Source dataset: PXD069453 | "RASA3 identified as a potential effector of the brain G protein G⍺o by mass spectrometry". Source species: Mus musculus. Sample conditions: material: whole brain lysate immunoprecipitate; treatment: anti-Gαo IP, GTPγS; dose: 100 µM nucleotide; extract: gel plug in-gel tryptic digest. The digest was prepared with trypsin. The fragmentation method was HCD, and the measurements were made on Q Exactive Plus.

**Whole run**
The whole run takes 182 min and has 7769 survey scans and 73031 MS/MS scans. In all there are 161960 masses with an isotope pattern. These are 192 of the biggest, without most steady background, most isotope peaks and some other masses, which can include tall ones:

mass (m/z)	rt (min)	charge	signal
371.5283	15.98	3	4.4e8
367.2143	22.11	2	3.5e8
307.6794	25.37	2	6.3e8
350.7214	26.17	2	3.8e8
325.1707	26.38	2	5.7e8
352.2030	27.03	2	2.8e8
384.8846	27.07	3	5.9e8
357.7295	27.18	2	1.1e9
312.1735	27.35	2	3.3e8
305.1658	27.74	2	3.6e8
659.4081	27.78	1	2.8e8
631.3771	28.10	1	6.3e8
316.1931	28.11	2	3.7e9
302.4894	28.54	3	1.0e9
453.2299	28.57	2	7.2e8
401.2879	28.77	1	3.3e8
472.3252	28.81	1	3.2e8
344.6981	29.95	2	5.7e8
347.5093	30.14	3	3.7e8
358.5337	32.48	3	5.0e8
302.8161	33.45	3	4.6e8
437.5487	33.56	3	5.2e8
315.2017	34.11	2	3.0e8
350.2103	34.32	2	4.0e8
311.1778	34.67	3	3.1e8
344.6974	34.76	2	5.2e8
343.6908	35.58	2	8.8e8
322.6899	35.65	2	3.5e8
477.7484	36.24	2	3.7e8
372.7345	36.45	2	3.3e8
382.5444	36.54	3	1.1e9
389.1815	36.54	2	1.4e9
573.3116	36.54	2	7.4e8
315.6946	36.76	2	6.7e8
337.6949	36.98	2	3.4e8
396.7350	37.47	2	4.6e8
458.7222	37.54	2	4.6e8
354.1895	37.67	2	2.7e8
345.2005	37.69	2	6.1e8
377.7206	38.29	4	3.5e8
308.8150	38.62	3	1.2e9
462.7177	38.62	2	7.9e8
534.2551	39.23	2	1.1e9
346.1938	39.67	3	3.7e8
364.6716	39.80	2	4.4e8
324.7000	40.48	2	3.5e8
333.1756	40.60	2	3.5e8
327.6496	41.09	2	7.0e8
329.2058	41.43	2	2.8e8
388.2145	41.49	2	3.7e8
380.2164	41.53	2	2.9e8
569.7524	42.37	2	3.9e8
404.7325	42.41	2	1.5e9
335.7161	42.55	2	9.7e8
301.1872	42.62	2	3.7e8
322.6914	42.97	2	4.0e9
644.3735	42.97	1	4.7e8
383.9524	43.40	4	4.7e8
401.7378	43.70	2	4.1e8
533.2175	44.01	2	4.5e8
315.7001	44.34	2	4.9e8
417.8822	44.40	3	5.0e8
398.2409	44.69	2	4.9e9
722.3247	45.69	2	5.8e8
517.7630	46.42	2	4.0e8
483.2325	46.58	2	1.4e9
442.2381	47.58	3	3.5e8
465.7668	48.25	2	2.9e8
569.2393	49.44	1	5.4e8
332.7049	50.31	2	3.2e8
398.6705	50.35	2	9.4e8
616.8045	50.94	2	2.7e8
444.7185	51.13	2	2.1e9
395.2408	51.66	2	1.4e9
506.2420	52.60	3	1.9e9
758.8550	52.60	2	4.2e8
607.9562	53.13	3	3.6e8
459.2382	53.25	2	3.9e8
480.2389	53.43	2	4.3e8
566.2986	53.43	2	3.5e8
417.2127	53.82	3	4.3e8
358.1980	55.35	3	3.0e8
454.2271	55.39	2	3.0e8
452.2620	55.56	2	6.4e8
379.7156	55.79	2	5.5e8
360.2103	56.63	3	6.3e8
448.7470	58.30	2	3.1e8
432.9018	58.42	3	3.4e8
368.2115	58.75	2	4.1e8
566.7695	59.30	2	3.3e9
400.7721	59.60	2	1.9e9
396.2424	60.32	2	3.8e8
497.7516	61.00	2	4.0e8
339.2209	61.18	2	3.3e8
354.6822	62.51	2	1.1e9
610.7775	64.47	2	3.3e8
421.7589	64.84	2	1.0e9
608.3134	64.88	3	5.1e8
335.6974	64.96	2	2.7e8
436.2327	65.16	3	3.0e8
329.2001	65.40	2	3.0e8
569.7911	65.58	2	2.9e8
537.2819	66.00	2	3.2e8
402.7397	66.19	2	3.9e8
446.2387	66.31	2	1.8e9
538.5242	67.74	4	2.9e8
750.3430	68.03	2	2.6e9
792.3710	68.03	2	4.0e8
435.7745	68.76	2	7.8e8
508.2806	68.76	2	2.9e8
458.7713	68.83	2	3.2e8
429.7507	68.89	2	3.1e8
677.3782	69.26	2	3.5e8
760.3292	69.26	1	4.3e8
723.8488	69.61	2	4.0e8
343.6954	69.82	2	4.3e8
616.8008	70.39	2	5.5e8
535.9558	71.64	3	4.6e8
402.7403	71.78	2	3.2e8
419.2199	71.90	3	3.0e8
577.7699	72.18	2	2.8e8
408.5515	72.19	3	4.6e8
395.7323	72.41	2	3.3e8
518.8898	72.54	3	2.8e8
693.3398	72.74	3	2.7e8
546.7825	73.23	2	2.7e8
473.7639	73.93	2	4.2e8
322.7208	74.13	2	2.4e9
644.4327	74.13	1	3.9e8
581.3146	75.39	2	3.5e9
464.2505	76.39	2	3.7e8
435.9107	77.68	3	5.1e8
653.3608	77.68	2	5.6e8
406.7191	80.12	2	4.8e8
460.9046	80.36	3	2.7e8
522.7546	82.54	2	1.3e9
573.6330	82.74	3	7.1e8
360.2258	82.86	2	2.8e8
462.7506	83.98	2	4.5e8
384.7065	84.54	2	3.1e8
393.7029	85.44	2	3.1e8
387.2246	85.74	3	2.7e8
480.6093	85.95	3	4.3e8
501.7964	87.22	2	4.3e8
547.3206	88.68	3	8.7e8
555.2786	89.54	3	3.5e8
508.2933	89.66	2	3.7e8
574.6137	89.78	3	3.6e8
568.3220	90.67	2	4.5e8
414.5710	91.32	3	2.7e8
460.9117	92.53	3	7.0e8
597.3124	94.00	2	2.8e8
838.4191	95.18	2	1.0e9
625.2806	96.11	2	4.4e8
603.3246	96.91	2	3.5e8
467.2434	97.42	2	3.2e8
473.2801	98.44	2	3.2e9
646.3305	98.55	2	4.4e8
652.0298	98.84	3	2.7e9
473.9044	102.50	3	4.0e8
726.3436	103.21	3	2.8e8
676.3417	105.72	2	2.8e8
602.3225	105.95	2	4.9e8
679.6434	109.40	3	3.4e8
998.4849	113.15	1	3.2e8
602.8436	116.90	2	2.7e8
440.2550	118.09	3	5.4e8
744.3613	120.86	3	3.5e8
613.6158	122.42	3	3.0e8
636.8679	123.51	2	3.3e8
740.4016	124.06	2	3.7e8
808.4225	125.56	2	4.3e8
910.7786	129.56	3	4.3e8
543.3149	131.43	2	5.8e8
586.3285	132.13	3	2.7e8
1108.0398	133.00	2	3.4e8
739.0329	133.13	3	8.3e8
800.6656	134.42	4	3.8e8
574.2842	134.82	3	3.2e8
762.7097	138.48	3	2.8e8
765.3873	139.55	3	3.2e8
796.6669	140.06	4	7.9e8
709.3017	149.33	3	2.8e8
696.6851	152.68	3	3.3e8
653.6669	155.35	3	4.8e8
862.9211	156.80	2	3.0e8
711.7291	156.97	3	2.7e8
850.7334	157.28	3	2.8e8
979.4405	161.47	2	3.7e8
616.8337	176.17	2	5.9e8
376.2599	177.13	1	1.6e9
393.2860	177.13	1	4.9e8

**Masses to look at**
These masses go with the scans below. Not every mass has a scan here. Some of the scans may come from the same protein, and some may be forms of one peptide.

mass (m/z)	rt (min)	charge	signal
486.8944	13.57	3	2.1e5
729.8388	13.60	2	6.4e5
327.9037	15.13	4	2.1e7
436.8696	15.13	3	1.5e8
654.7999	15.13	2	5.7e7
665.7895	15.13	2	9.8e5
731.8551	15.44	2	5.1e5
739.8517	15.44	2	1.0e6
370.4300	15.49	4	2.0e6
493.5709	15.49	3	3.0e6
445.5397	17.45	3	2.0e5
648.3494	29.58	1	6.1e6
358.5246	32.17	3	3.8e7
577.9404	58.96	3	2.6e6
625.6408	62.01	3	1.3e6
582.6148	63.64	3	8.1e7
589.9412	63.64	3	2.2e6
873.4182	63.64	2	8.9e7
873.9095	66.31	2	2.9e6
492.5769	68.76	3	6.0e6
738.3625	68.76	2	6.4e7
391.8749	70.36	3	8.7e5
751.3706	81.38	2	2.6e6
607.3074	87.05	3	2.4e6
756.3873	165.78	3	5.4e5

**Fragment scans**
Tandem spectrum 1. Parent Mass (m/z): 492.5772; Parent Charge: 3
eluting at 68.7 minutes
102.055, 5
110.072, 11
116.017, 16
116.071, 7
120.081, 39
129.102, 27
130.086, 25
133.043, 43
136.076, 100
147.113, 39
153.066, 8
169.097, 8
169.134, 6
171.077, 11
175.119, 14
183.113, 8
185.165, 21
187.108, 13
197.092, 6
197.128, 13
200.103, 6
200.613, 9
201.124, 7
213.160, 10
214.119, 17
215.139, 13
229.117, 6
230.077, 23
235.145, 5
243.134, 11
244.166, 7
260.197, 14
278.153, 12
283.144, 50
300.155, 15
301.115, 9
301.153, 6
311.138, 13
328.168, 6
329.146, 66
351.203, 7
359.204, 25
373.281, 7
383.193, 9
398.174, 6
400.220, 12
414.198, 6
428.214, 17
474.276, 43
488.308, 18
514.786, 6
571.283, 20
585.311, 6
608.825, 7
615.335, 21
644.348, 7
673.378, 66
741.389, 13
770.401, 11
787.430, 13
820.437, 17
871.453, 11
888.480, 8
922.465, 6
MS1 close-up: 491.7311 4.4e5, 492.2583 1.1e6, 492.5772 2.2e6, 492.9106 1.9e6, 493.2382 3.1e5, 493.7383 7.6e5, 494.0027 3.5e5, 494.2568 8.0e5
Peak identities: y1-H2O at 129.102 | y1-NH3 at 130.086 | imm. C(cam) at 133.043 | y1 at 147.113 | b2-NH3 at 197.092 | b2 at 214.119 | y2 at 260.197 | GQD internal at 301.115 | a3 at 301.153 | b3-H2O at 311.138 | b3 at 329.146 | y3 at 373.281 | a4 at 400.220 | GQDL internal at 414.198 | b4 at 428.214 | y4 at 488.308 | y7-NH3 at 770.401 | y7 at 787.430 | y8-NH3 at 871.453 | y8 at 888.480
Possible identities:
1. VNDVC(cam)TNGQDLIK	99%

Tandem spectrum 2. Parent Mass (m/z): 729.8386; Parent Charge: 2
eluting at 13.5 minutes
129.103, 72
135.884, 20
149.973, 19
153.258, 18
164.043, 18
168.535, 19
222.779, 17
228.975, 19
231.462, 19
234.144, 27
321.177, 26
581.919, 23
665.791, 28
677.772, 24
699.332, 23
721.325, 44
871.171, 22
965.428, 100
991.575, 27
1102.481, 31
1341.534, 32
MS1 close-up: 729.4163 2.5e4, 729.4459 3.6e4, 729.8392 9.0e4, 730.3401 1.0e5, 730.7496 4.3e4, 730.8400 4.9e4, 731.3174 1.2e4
Peak identities: y1-H2O at 129.103 | y2 at 234.144 | y3 at 321.177 | y11^2 at 665.791 | y6 at 699.332 | parent-NH3^2 at 721.325 | y8 at 965.428 | y9 at 1102.481
Possible identities:
1. KNNHHEENISSK + a sodium ion in place of a proton (+21.982 Da) (site open)	90%

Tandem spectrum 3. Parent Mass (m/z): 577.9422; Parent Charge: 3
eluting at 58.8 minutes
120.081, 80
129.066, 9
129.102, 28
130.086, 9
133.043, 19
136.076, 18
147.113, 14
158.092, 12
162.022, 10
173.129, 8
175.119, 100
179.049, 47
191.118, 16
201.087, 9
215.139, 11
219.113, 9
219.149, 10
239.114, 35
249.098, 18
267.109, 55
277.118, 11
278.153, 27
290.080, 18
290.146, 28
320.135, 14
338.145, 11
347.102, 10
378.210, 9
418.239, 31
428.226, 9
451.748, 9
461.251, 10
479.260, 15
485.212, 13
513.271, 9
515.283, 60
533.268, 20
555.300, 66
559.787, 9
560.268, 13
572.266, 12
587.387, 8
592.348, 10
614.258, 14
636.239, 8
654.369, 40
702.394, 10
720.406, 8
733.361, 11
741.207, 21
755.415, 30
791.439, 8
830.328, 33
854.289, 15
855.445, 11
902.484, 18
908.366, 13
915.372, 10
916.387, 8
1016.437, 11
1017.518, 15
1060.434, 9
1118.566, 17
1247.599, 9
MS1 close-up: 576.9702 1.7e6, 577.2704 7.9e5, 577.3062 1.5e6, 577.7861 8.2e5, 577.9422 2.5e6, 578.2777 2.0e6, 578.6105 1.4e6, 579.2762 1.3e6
Peak identities: imm. F at 120.081 | y1-NH3 at 158.092 | y1 at 175.119 | AF-CO internal at 191.118 | EA internal at 201.087 | AF internal at 219.113 | a2 at 239.114 | b2-H2O at 249.098 | b2 at 267.109 | FE internal at 277.118 | y4^2 at 278.153 | y2 at 290.146 | b3-H2O at 320.135 | b3 at 338.145 | y6^2 at 378.210 | y3 at 418.239 | y7^2 at 451.748 | b4 at 485.212 | y4 at 555.300 | y9^2 at 559.787 | parent-NH3^3 at 572.266 | b5 at 614.258 | y5 at 654.369 | y12^2 at 733.361 | y6 at 755.415 | b7 at 830.328 | y7 at 902.484 | y8 at 1017.518 | b9-H2O at 1060.434 | y9 at 1118.566 | y10 at 1247.599
Possible identities:
1. HEAFETDFTVHKDR	99%

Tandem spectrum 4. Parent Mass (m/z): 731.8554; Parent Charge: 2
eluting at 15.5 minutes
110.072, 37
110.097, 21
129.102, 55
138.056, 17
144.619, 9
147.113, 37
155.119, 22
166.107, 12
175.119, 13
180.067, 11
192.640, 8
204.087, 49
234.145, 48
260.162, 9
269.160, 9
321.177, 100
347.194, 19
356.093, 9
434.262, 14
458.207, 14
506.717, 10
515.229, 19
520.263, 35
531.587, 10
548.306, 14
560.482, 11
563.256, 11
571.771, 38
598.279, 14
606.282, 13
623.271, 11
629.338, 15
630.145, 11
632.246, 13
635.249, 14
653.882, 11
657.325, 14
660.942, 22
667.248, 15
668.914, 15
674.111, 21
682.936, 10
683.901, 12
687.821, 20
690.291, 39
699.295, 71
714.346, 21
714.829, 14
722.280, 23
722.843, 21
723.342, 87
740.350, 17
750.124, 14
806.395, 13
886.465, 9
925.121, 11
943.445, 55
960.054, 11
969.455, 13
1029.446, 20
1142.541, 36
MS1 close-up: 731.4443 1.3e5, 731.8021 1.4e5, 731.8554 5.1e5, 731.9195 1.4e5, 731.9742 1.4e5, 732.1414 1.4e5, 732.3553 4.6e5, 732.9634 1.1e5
Peak identities: imm. H at 110.072 | y1-H2O at 129.102 | y1 at 147.113 | b1 at 155.119 | y2 at 234.145 | b2 at 269.160 | y3 at 321.177 | y4 at 434.262 | b7^2 at 458.207 | b8-NH3^2 at 506.717 | b8^2 at 515.229 | b4 at 520.263 | y5 at 548.306 | b9-NH3^2 at 563.256 | b9^2 at 571.771 | b10-H2O^2 at 606.282 | b5 at 657.325 | parent-H2O^2 at 722.843 | parent-NH3^2 at 723.342 | y7 at 806.395 | y8 at 943.445 | b8 at 1029.446 | b9 at 1142.541
Possible identities:
1. (+26)-KNNHHEENISSK	80%
2. another sequence or form	20%

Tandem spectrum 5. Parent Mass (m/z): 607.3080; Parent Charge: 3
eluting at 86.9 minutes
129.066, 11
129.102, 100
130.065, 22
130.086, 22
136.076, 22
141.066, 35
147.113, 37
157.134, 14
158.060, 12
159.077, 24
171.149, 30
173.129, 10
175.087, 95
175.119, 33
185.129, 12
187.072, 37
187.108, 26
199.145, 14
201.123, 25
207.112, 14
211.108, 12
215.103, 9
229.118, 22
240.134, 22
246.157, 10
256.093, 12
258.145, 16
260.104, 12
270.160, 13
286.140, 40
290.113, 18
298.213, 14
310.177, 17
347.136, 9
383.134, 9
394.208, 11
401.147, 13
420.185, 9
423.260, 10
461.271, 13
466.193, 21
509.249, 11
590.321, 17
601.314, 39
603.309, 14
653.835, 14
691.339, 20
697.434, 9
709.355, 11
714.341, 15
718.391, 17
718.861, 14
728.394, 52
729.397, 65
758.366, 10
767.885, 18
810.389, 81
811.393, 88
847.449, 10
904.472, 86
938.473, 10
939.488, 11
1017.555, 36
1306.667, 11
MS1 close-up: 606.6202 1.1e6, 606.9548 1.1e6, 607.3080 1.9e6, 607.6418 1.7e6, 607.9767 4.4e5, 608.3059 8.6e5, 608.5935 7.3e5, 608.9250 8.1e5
Peak identities: y1-H2O at 129.102 | y1-NH3 at 130.086 | y1 at 147.113 | a2 at 159.077 | b2 at 187.072 | a3 at 258.145 | b3 at 286.140 | y4 at 461.271 | y11^2 at 653.835 | y12-H2O^2 at 709.355 | y13^2 at 767.885 | y7 at 847.449 | y8 at 904.472 | y9 at 1017.555 | y11 at 1306.667
Possible identities:
1. ADVVESW(ox)IGEKENSLK	75%
2. another sequence or form	25%

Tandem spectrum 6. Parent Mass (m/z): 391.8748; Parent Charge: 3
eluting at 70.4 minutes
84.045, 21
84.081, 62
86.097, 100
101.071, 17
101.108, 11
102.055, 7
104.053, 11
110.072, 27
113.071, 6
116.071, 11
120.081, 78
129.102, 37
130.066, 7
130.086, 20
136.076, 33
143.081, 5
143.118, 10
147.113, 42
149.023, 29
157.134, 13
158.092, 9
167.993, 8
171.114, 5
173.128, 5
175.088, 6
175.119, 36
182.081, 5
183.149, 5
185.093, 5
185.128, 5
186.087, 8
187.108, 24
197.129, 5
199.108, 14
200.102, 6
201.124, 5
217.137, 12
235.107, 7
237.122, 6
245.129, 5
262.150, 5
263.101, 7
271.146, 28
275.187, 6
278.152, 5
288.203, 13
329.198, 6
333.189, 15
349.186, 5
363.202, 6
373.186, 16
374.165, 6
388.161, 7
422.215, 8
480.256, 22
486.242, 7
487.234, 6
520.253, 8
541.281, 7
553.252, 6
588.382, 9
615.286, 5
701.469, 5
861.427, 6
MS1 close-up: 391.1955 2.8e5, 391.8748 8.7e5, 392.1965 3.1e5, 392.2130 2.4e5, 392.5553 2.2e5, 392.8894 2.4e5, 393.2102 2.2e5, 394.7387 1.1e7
Peak identities: imm. E-H2O at 84.045 | imm. K-NH3 at 84.081 | imm. L/I at 86.097 | imm. Q at 101.071 | imm. K at 101.108 | imm. E at 102.055 | imm. H at 110.072 | imm. F at 120.081 | y1-H2O at 129.102 | y1-NH3 at 130.086 | y1 at 147.113 | a2 at 157.134 | b2 at 185.128 | y2 at 349.186 | y6-H2O^2 at 422.215 | y3 at 486.242 | y4 at 615.286 | y6 at 861.427
Possible identities:
1. LAQFVEHW(ox)K	70%
2. another sequence or form	30%

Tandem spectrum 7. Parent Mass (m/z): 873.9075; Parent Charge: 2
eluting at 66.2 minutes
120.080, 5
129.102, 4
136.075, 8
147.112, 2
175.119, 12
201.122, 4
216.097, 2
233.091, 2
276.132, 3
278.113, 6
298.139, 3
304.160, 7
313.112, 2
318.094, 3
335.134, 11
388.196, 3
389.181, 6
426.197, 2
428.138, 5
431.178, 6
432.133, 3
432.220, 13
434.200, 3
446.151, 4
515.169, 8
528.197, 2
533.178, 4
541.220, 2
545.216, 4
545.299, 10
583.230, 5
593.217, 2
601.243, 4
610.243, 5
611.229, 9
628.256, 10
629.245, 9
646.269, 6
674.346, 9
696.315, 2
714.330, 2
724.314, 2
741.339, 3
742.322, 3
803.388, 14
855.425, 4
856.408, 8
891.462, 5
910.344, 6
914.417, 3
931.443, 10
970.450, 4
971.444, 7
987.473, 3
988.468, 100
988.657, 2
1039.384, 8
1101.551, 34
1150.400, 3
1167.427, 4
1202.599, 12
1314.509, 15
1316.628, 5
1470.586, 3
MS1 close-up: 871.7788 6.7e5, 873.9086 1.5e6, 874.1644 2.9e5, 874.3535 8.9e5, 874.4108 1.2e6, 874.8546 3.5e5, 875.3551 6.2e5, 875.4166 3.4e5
Peak identities: y1 at 175.119 | b2 at 201.122 | NT internal at 216.097 | b3-H2O at 298.139 | y2 at 304.160 | SDD internal at 318.094 | b4 at 431.178 | SDDN internal at 432.133 | y3 at 432.220 | DDNT internal at 446.151 | b5-NH3 at 528.197 | b5 at 545.216 | y4 at 545.299 | b6-H2O at 628.256 | b6-NH3 at 629.245 | b6 at 646.269 | y5 at 674.346 | b7-H2O at 741.339 | b7-NH3 at 742.322 | y6 at 803.388 | y7-NH3 at 914.417 | y7 at 931.443 | y8-H2O at 970.450 | y8-NH3 at 971.444 | y8 at 988.468 | y9 at 1101.551 | y10 at 1202.599 | y11 at 1316.628
Possible identities:
1. LSDDNTIGQEEIQQ(deam)R	95%

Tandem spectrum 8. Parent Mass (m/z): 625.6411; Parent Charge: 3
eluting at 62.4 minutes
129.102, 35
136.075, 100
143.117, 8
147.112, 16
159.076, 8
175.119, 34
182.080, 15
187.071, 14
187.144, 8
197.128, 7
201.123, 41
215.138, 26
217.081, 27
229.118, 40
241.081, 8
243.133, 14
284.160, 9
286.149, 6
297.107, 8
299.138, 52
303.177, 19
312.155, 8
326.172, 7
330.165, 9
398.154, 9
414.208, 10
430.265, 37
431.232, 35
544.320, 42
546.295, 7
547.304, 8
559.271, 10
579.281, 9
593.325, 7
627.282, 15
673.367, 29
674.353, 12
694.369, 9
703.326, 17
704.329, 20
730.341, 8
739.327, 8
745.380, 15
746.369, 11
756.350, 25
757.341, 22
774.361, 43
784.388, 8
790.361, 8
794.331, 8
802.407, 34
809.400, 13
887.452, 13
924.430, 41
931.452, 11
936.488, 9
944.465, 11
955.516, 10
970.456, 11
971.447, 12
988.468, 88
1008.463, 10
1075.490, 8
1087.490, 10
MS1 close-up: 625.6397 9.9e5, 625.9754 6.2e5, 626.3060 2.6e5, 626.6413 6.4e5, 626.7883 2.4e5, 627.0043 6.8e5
Relative to scan 7, this peptide measures about 128.10 Da heavier. Recurring here: that scan's y1, y7 and y8. Moved by the same mass: scan 7's b4 to 559.271 (b5 here), b6 to 774.361 (b7 here).
Peak identities: y1 at 175.119 | y2-NH3 at 286.149 | y2 at 303.177 | y3-NH3 at 414.208 | y3 at 431.232 | y4 at 544.320 | b5 at 559.271 | y5 at 673.367 | a7 at 746.369 | b7-H2O at 756.350 | b7-NH3 at 757.341 | b7 at 774.361 | y6-H2O at 784.388 | y6 at 802.407 | b8 at 887.452 | y7 at 931.452 | b9 at 944.465 | y8-H2O at 970.456 | y8-NH3 at 971.447 | y8 at 988.468
Possible identities:
1. KLSDDNTIGQ(deam)EEIQQR	99%

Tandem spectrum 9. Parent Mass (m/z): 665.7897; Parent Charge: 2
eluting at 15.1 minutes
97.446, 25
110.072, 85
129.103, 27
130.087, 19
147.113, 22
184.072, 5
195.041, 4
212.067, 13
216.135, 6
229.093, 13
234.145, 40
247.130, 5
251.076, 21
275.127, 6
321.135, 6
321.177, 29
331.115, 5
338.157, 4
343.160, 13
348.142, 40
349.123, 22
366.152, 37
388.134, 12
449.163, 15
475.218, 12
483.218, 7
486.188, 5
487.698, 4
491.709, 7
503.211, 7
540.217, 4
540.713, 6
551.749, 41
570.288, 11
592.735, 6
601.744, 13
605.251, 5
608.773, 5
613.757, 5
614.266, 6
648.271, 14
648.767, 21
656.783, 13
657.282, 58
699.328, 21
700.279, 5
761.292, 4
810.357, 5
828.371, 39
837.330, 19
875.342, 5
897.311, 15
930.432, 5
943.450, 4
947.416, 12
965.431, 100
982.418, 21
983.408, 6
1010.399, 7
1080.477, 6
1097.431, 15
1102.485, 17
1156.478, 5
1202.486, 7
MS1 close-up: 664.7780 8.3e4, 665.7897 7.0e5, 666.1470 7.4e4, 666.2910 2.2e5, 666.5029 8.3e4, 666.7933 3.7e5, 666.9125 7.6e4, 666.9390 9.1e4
Peak identities: nothing assigned
Possible identities: no peptide assigned

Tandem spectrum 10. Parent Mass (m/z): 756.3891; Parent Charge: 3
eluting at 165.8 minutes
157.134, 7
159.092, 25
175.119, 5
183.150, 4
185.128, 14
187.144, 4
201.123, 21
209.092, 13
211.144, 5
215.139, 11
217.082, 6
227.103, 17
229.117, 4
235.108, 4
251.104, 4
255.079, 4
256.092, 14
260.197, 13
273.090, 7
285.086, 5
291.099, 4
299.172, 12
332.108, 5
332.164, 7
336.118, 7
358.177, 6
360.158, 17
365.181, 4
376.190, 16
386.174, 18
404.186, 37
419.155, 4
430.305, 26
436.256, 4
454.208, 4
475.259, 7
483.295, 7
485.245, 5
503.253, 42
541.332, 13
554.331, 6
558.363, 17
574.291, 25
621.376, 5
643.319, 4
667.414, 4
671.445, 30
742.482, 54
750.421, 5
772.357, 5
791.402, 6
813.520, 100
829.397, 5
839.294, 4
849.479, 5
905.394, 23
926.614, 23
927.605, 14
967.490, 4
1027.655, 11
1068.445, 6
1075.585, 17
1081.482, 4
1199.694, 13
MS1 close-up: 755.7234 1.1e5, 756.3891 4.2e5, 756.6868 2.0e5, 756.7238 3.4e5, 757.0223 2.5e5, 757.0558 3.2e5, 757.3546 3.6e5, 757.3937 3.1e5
Peak identities: LA-CO internal at 157.134 | LA internal at 185.128 | y3^2 at 187.144 | TL internal at 215.139 | SE internal at 217.082 | b2-CH4SO at 227.103 | y2 at 260.197 | b2-H2O at 273.090 | b2 at 291.099 | IQG internal at 299.172 | SED internal at 332.108 | DYG internal at 336.118 | a3 at 376.190 | b3-H2O at 386.174 | b3 at 404.186 | y4 at 430.305 | a4 at 475.259 | b4-H2O at 485.245 | b4 at 503.253 | y5-NH3 at 541.332 | y5 at 558.363 | b5 at 574.291 | b6-H2O at 643.319 | y6 at 671.445 | y7 at 742.482 | b7-H2O at 772.357 | y8 at 813.520 | b8 at 905.394 | y9 at 926.614 | y10 at 1027.655 | b9 at 1068.445 | y12 at 1199.694
Possible identities:
1. (ac)-M(ox)TLVASEDYGDTLAAIQGLLK	90%

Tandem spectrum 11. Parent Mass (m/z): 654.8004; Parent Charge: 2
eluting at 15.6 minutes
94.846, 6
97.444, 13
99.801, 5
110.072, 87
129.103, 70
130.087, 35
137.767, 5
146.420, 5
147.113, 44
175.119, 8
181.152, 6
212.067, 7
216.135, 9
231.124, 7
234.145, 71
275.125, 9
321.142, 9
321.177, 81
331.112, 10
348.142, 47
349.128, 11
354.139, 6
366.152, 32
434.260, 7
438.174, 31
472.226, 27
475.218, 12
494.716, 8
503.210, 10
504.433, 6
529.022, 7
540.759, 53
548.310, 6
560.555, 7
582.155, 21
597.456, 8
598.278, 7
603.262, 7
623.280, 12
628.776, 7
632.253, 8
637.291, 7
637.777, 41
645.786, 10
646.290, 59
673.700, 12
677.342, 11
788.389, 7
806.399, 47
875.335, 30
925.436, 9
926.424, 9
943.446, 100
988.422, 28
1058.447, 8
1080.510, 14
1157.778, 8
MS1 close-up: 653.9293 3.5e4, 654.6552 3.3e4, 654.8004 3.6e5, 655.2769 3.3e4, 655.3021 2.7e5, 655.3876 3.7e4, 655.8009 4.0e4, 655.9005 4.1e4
Peak identities: imm. H at 110.072 | y1-H2O at 129.103 | y1-NH3 at 130.087 | y1 at 147.113 | b2-NH3 at 212.067 | y2-H2O at 216.135 | y2 at 234.145 | HH internal at 275.125 | y3 at 321.177 | b3-H2O at 348.142 | b3-NH3 at 349.128 | b3 at 366.152 | y4 at 434.260 | b7^2 at 438.174 | y8^2 at 472.226 | a4 at 475.218 | b8^2 at 494.716 | b4 at 503.210 | y9^2 at 540.759 | y5 at 548.310 | b5 at 632.253 | parent-H2O^2 at 645.786 | parent-NH3^2 at 646.290 | y6 at 677.342 | y7-H2O at 788.389 | y7 at 806.399 | b7 at 875.335 | y8-H2O at 925.436 | y8-NH3 at 926.424 | y8 at 943.446 | b8 at 988.422 | y9 at 1080.510
Possible identities:
1. NNHHEENISSK	99%

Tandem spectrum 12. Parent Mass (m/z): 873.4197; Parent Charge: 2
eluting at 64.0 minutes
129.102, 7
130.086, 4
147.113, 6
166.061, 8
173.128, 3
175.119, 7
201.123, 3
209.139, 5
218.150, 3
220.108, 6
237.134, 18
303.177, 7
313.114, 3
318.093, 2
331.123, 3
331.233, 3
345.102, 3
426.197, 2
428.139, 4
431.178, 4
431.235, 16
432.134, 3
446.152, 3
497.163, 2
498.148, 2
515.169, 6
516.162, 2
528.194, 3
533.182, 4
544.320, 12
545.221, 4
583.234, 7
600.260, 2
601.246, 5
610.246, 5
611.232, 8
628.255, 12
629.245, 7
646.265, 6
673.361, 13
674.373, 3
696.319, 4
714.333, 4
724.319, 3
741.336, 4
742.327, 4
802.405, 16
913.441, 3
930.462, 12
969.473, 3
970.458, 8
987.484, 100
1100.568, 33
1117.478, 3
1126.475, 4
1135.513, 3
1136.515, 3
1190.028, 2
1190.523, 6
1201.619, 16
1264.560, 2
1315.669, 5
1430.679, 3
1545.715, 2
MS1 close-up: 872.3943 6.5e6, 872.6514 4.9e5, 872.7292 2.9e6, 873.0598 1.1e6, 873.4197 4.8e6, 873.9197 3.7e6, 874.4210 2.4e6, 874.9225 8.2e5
Compared with scan 7, the neutral mass is about 0.98 Da lighter. The peaks in common include that scan's b2, b4, b5, b6 and y1. Moved by the same mass: that scan's y2 to 303.177, y3 to 431.235, y4 to 544.320, y5 to 673.361, y6 to 802.405.
Peak identities: a2 at 173.128 | y1 at 175.119 | b2 at 201.123 | y2 at 303.177 | DNT-H2O internal at 313.114 | SDD internal at 318.093 | DNT internal at 331.123 | DDN internal at 345.102 | b4 at 431.178 | y3 at 431.235 | SDDN internal at 432.134 | DDNT internal at 446.152 | b5-NH3 at 528.194 | y4 at 544.320 | b5 at 545.221 | b6-H2O at 628.255 | b6-NH3 at 629.245 | b6 at 646.265 | y5 at 673.361 | b7-H2O at 741.336 | b7-NH3 at 742.327 | y6 at 802.405 | y7-NH3 at 913.441 | y7 at 930.462 | y8-H2O at 969.473 | y8-NH3 at 970.458 | y8 at 987.484 | y9 at 1100.568 | y10 at 1201.619 | y11 at 1315.669 | y12 at 1430.679 | y13 at 1545.715
Possible identities:
1. LSDDNTIGQEEIQQR	99%

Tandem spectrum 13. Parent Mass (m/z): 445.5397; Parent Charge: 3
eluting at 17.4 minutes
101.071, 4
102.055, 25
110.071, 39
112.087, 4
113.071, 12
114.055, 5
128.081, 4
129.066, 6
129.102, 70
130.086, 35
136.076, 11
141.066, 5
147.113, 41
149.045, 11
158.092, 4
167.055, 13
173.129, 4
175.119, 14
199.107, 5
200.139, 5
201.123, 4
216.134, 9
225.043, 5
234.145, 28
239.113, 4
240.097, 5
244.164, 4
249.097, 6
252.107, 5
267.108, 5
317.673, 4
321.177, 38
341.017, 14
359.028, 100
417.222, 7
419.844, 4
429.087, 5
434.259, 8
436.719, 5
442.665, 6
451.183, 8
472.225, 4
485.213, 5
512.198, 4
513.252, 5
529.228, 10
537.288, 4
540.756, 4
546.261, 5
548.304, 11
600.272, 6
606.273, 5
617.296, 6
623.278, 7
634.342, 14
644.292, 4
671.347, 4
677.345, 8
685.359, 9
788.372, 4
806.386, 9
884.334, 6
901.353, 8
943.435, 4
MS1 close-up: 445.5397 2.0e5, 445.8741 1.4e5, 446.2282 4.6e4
Relative to scan 11, the neutral mass is about 26.01 Da heavier. Shared peaks include scan 11's y2, y3, y4, y5, y6, y7, y8^2 and y9^2. Moved by the same mass, divided by the ion's charge: scan 11's b4 to 529.228, b7 to 901.353, b7^2 to 451.183.
Peak identities: imm. E at 102.055 | imm. H at 110.071 | a1 at 113.071 | y1-H2O at 129.102 | y1-NH3 at 130.086 | b1 at 141.066 | y1 at 147.113 | IS-CO internal at 173.129 | IS internal at 201.123 | y2-H2O at 216.134 | y2 at 234.145 | HE-CO internal at 239.113 | HE-H2O internal at 249.097 | NH internal at 252.107 | HE internal at 267.108 | y3 at 321.177 | y4 at 434.259 | b7-NH3^2 at 442.665 | b7^2 at 451.183 | y8^2 at 472.225 | b4-NH3 at 512.198 | b4 at 529.228 | y9^2 at 540.756 | y5 at 548.304 | y6 at 677.345 | y7-H2O at 788.372 | y7 at 806.386 | b7-NH3 at 884.334 | b7 at 901.353
Possible identities:
1. (+26)-NNHHEENISSK	85%
2. another sequence or form	15%

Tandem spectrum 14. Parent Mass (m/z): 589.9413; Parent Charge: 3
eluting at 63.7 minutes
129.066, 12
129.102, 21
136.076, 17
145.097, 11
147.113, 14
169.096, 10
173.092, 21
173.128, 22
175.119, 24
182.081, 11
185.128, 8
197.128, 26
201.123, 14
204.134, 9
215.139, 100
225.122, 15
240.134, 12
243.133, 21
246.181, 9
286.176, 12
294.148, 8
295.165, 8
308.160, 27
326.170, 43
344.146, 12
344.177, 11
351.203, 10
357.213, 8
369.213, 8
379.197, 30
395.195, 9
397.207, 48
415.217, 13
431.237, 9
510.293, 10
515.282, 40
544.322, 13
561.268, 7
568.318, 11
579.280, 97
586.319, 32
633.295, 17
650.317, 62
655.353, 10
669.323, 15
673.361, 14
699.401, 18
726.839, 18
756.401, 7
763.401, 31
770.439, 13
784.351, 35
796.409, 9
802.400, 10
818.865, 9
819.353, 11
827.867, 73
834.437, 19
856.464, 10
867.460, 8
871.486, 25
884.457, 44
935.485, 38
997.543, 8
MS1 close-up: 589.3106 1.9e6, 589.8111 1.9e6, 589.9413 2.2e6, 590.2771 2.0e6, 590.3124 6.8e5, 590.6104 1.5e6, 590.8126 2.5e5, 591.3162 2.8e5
Compared with scan 12, this peptide measures about 21.98 Da heavier. Shared peaks include that scan's b2, y1, y3, y4 and y5.
Peak identities: a2 at 173.128 | y1 at 175.119 | b2 at 201.123 | y3 at 431.237 | y4 at 544.322 | y5-H2O at 655.353 | y11^2 at 669.323 | y5 at 673.361 | y12^2 at 726.839 | y13^2 at 784.351 | y14-H2O^2 at 818.865 | y14-NH3^2 at 819.353 | y14^2 at 827.867
Possible identities:
1. LSDDNTIGQEEIQQR plus a sodium ion in place of a proton (+21.982 Da), site not determined	90%

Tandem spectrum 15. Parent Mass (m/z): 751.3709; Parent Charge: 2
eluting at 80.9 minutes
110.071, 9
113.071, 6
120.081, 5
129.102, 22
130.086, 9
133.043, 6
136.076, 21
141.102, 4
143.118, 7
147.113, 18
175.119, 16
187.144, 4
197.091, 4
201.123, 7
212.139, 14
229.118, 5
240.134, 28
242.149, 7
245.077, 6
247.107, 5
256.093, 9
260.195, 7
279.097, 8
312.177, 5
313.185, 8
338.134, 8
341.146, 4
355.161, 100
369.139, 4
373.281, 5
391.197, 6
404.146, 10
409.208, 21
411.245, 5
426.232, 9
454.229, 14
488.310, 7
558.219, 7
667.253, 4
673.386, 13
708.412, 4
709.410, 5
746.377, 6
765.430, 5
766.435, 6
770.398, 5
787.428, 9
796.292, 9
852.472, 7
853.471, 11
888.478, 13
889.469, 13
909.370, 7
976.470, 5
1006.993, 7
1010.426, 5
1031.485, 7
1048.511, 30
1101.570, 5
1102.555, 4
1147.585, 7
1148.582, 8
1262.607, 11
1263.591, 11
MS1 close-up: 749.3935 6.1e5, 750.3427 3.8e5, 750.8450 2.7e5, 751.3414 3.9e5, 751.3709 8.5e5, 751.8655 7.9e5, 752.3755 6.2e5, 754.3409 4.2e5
Against scan 1, this peptide measures about 26.02 Da heavier. Recurring here: that scan's y1, y2, y3, y4, y7 and y8. Moved by the same mass: that scan's b2 to 240.134, b3 to 355.161, b4 to 454.229.
Peak identities: y1-H2O at 129.102 | y1-NH3 at 130.086 | imm. C(cam) at 133.043 | y1 at 147.113 | DL-CO internal at 201.123 | a2 at 212.139 | DL internal at 229.118 | b2 at 240.134 | y2 at 260.195 | b3-NH3 at 338.134 | b3 at 355.161 | y3 at 373.281 | a4 at 426.232 | b4 at 454.229 | y4 at 488.310 | y6 at 673.386 | y7-NH3 at 770.398 | y7 at 787.428 | y8 at 888.478 | y9-NH3 at 1031.485 | y9 at 1048.511 | y10 at 1147.585 | y10 13C at 1148.582 | y11 at 1262.607
Possible identities:
1. (+26)-VNDVC(cam)TNGQDLIK	85%
2. another sequence or form	15%

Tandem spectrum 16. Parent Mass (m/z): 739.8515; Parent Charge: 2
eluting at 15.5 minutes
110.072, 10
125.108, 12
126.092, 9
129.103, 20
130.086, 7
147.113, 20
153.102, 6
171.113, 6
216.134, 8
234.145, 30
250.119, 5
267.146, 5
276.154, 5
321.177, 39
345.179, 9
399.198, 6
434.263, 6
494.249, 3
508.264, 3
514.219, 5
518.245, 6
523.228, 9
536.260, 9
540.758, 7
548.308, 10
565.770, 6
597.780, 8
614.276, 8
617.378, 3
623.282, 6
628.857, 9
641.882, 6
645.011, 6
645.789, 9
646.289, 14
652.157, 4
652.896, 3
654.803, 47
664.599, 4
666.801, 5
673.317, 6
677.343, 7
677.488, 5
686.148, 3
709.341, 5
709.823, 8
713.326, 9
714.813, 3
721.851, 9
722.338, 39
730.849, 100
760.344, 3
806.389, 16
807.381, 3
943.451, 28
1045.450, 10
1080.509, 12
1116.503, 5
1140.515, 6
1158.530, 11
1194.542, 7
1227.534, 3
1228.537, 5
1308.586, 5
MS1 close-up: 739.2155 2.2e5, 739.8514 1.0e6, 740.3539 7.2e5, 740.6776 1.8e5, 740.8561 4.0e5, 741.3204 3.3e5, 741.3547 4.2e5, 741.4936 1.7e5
Compared with scan 11, the neutral mass is about 170.10 Da heavier. Recurring here: that scan's y3, y4, y5, y6, y7, y8, y9 and y9^2. Moved by the same mass, divided by the ion's charge: that scan's b3 to 536.260 (b4 here), b4 to 673.317 (b5 here), b7 to 1045.450 (b8 here), b7^2 to 523.228 (b8^2 here), b8 to 1158.530 (b9 here).
Peak identities: imm. H at 110.072 | y1-H2O at 129.103 | y1-NH3 at 130.086 | y1 at 147.113 | b1 at 171.113 | y2-H2O at 216.134 | y2 at 234.145 | b2-H2O at 267.146 | y3 at 321.177 | b3 at 399.198 | y4 at 434.263 | a4 at 508.264 | b8-H2O^2 at 514.219 | b4-H2O at 518.245 | b8^2 at 523.228 | b4 at 536.260 | y9^2 at 540.758 | y5 at 548.308 | y10^2 at 597.780 | b10-H2O^2 at 614.276 | b10^2 at 623.282 | y11-H2O^2 at 645.789 | y11-NH3^2 at 646.289 | y11^2 at 654.803 | b11^2 at 666.801 | b5 at 673.317 | y6 at 677.343 | parent-H2O^2 at 730.849 | y7 at 806.389 | y8 at 943.451 | b8 at 1045.450 | y9 at 1080.509 | b9-H2O at 1140.515 | b9 at 1158.530 | y10 at 1194.542 | b10-NH3 at 1228.537 | y11 at 1308.586
Possible identities:
1. (ac)-KNNHHEENISSK	90%

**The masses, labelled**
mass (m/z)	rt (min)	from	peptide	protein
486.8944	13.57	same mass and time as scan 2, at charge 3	KNNHHEENISSK with a sodium ion in place of a proton (+21.982 Da); the site is not settled	Sptan1
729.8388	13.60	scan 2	KNNHHEENISSK, carrying a sodium ion in place of a proton (+21.982 Da) at an undetermined site	Sptan1
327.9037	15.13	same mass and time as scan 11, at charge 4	NNHHEENISSK	Sptan1
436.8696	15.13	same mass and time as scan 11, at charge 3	NNHHEENISSK	Sptan1
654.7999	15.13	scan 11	NNHHEENISSK	Sptan1
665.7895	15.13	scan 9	not assigned	-
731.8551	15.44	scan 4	(+26)-KNNHHEENISSK (uncertain)	Sptan1, if the peptide is right
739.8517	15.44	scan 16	(ac)-KNNHHEENISSK	Sptan1
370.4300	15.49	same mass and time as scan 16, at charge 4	(ac)-KNNHHEENISSK	Sptan1
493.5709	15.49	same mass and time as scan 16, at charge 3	(ac)-KNNHHEENISSK	Sptan1
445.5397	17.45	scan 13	(+26)-NNHHEENISSK	Sptan1
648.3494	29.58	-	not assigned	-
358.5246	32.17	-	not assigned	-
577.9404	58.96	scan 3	HEAFETDFTVHKDR	Sptan1
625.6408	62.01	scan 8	KLSDDNTIGQ(deam)EEIQQR	Sptan1
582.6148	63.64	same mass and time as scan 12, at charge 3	LSDDNTIGQEEIQQR	Sptan1
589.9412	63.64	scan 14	LSDDNTIGQEEIQQR + a sodium ion in place of a proton (+21.982 Da) (site open)	Sptan1
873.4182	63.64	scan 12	LSDDNTIGQEEIQQR	Sptan1
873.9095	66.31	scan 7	LSDDNTIGQEEIQQ(deam)R	Sptan1
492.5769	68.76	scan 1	VNDVC(cam)TNGQDLIK	Sptan1
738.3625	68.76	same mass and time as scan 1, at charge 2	VNDVC(cam)TNGQDLIK	Sptan1
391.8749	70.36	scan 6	LAQFVEHW(ox)K (uncertain)	Sptan1, if the peptide is right
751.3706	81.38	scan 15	(+26)-VNDVC(cam)TNGQDLIK	Sptan1
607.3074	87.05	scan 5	ADVVESW(ox)IGEKENSLK (uncertain)	Sptan1, if the peptide is right
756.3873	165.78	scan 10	(ac)-M(ox)TLVASEDYGDTLAAIQGLLK	Sptan1

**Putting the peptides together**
- Scans 1, 2, 3, 7, 8, 10, 11, 12, 13, 14, 15 and 16: 7 peptides of Spectrin alpha chain, non-erythrocytic 1 (Sptan1, P16546). These scans cover residues 1829-1844, 1890-1910 and 1912-1950 of its 2472 residues. Scans 4, 5 and 6 may belong here too.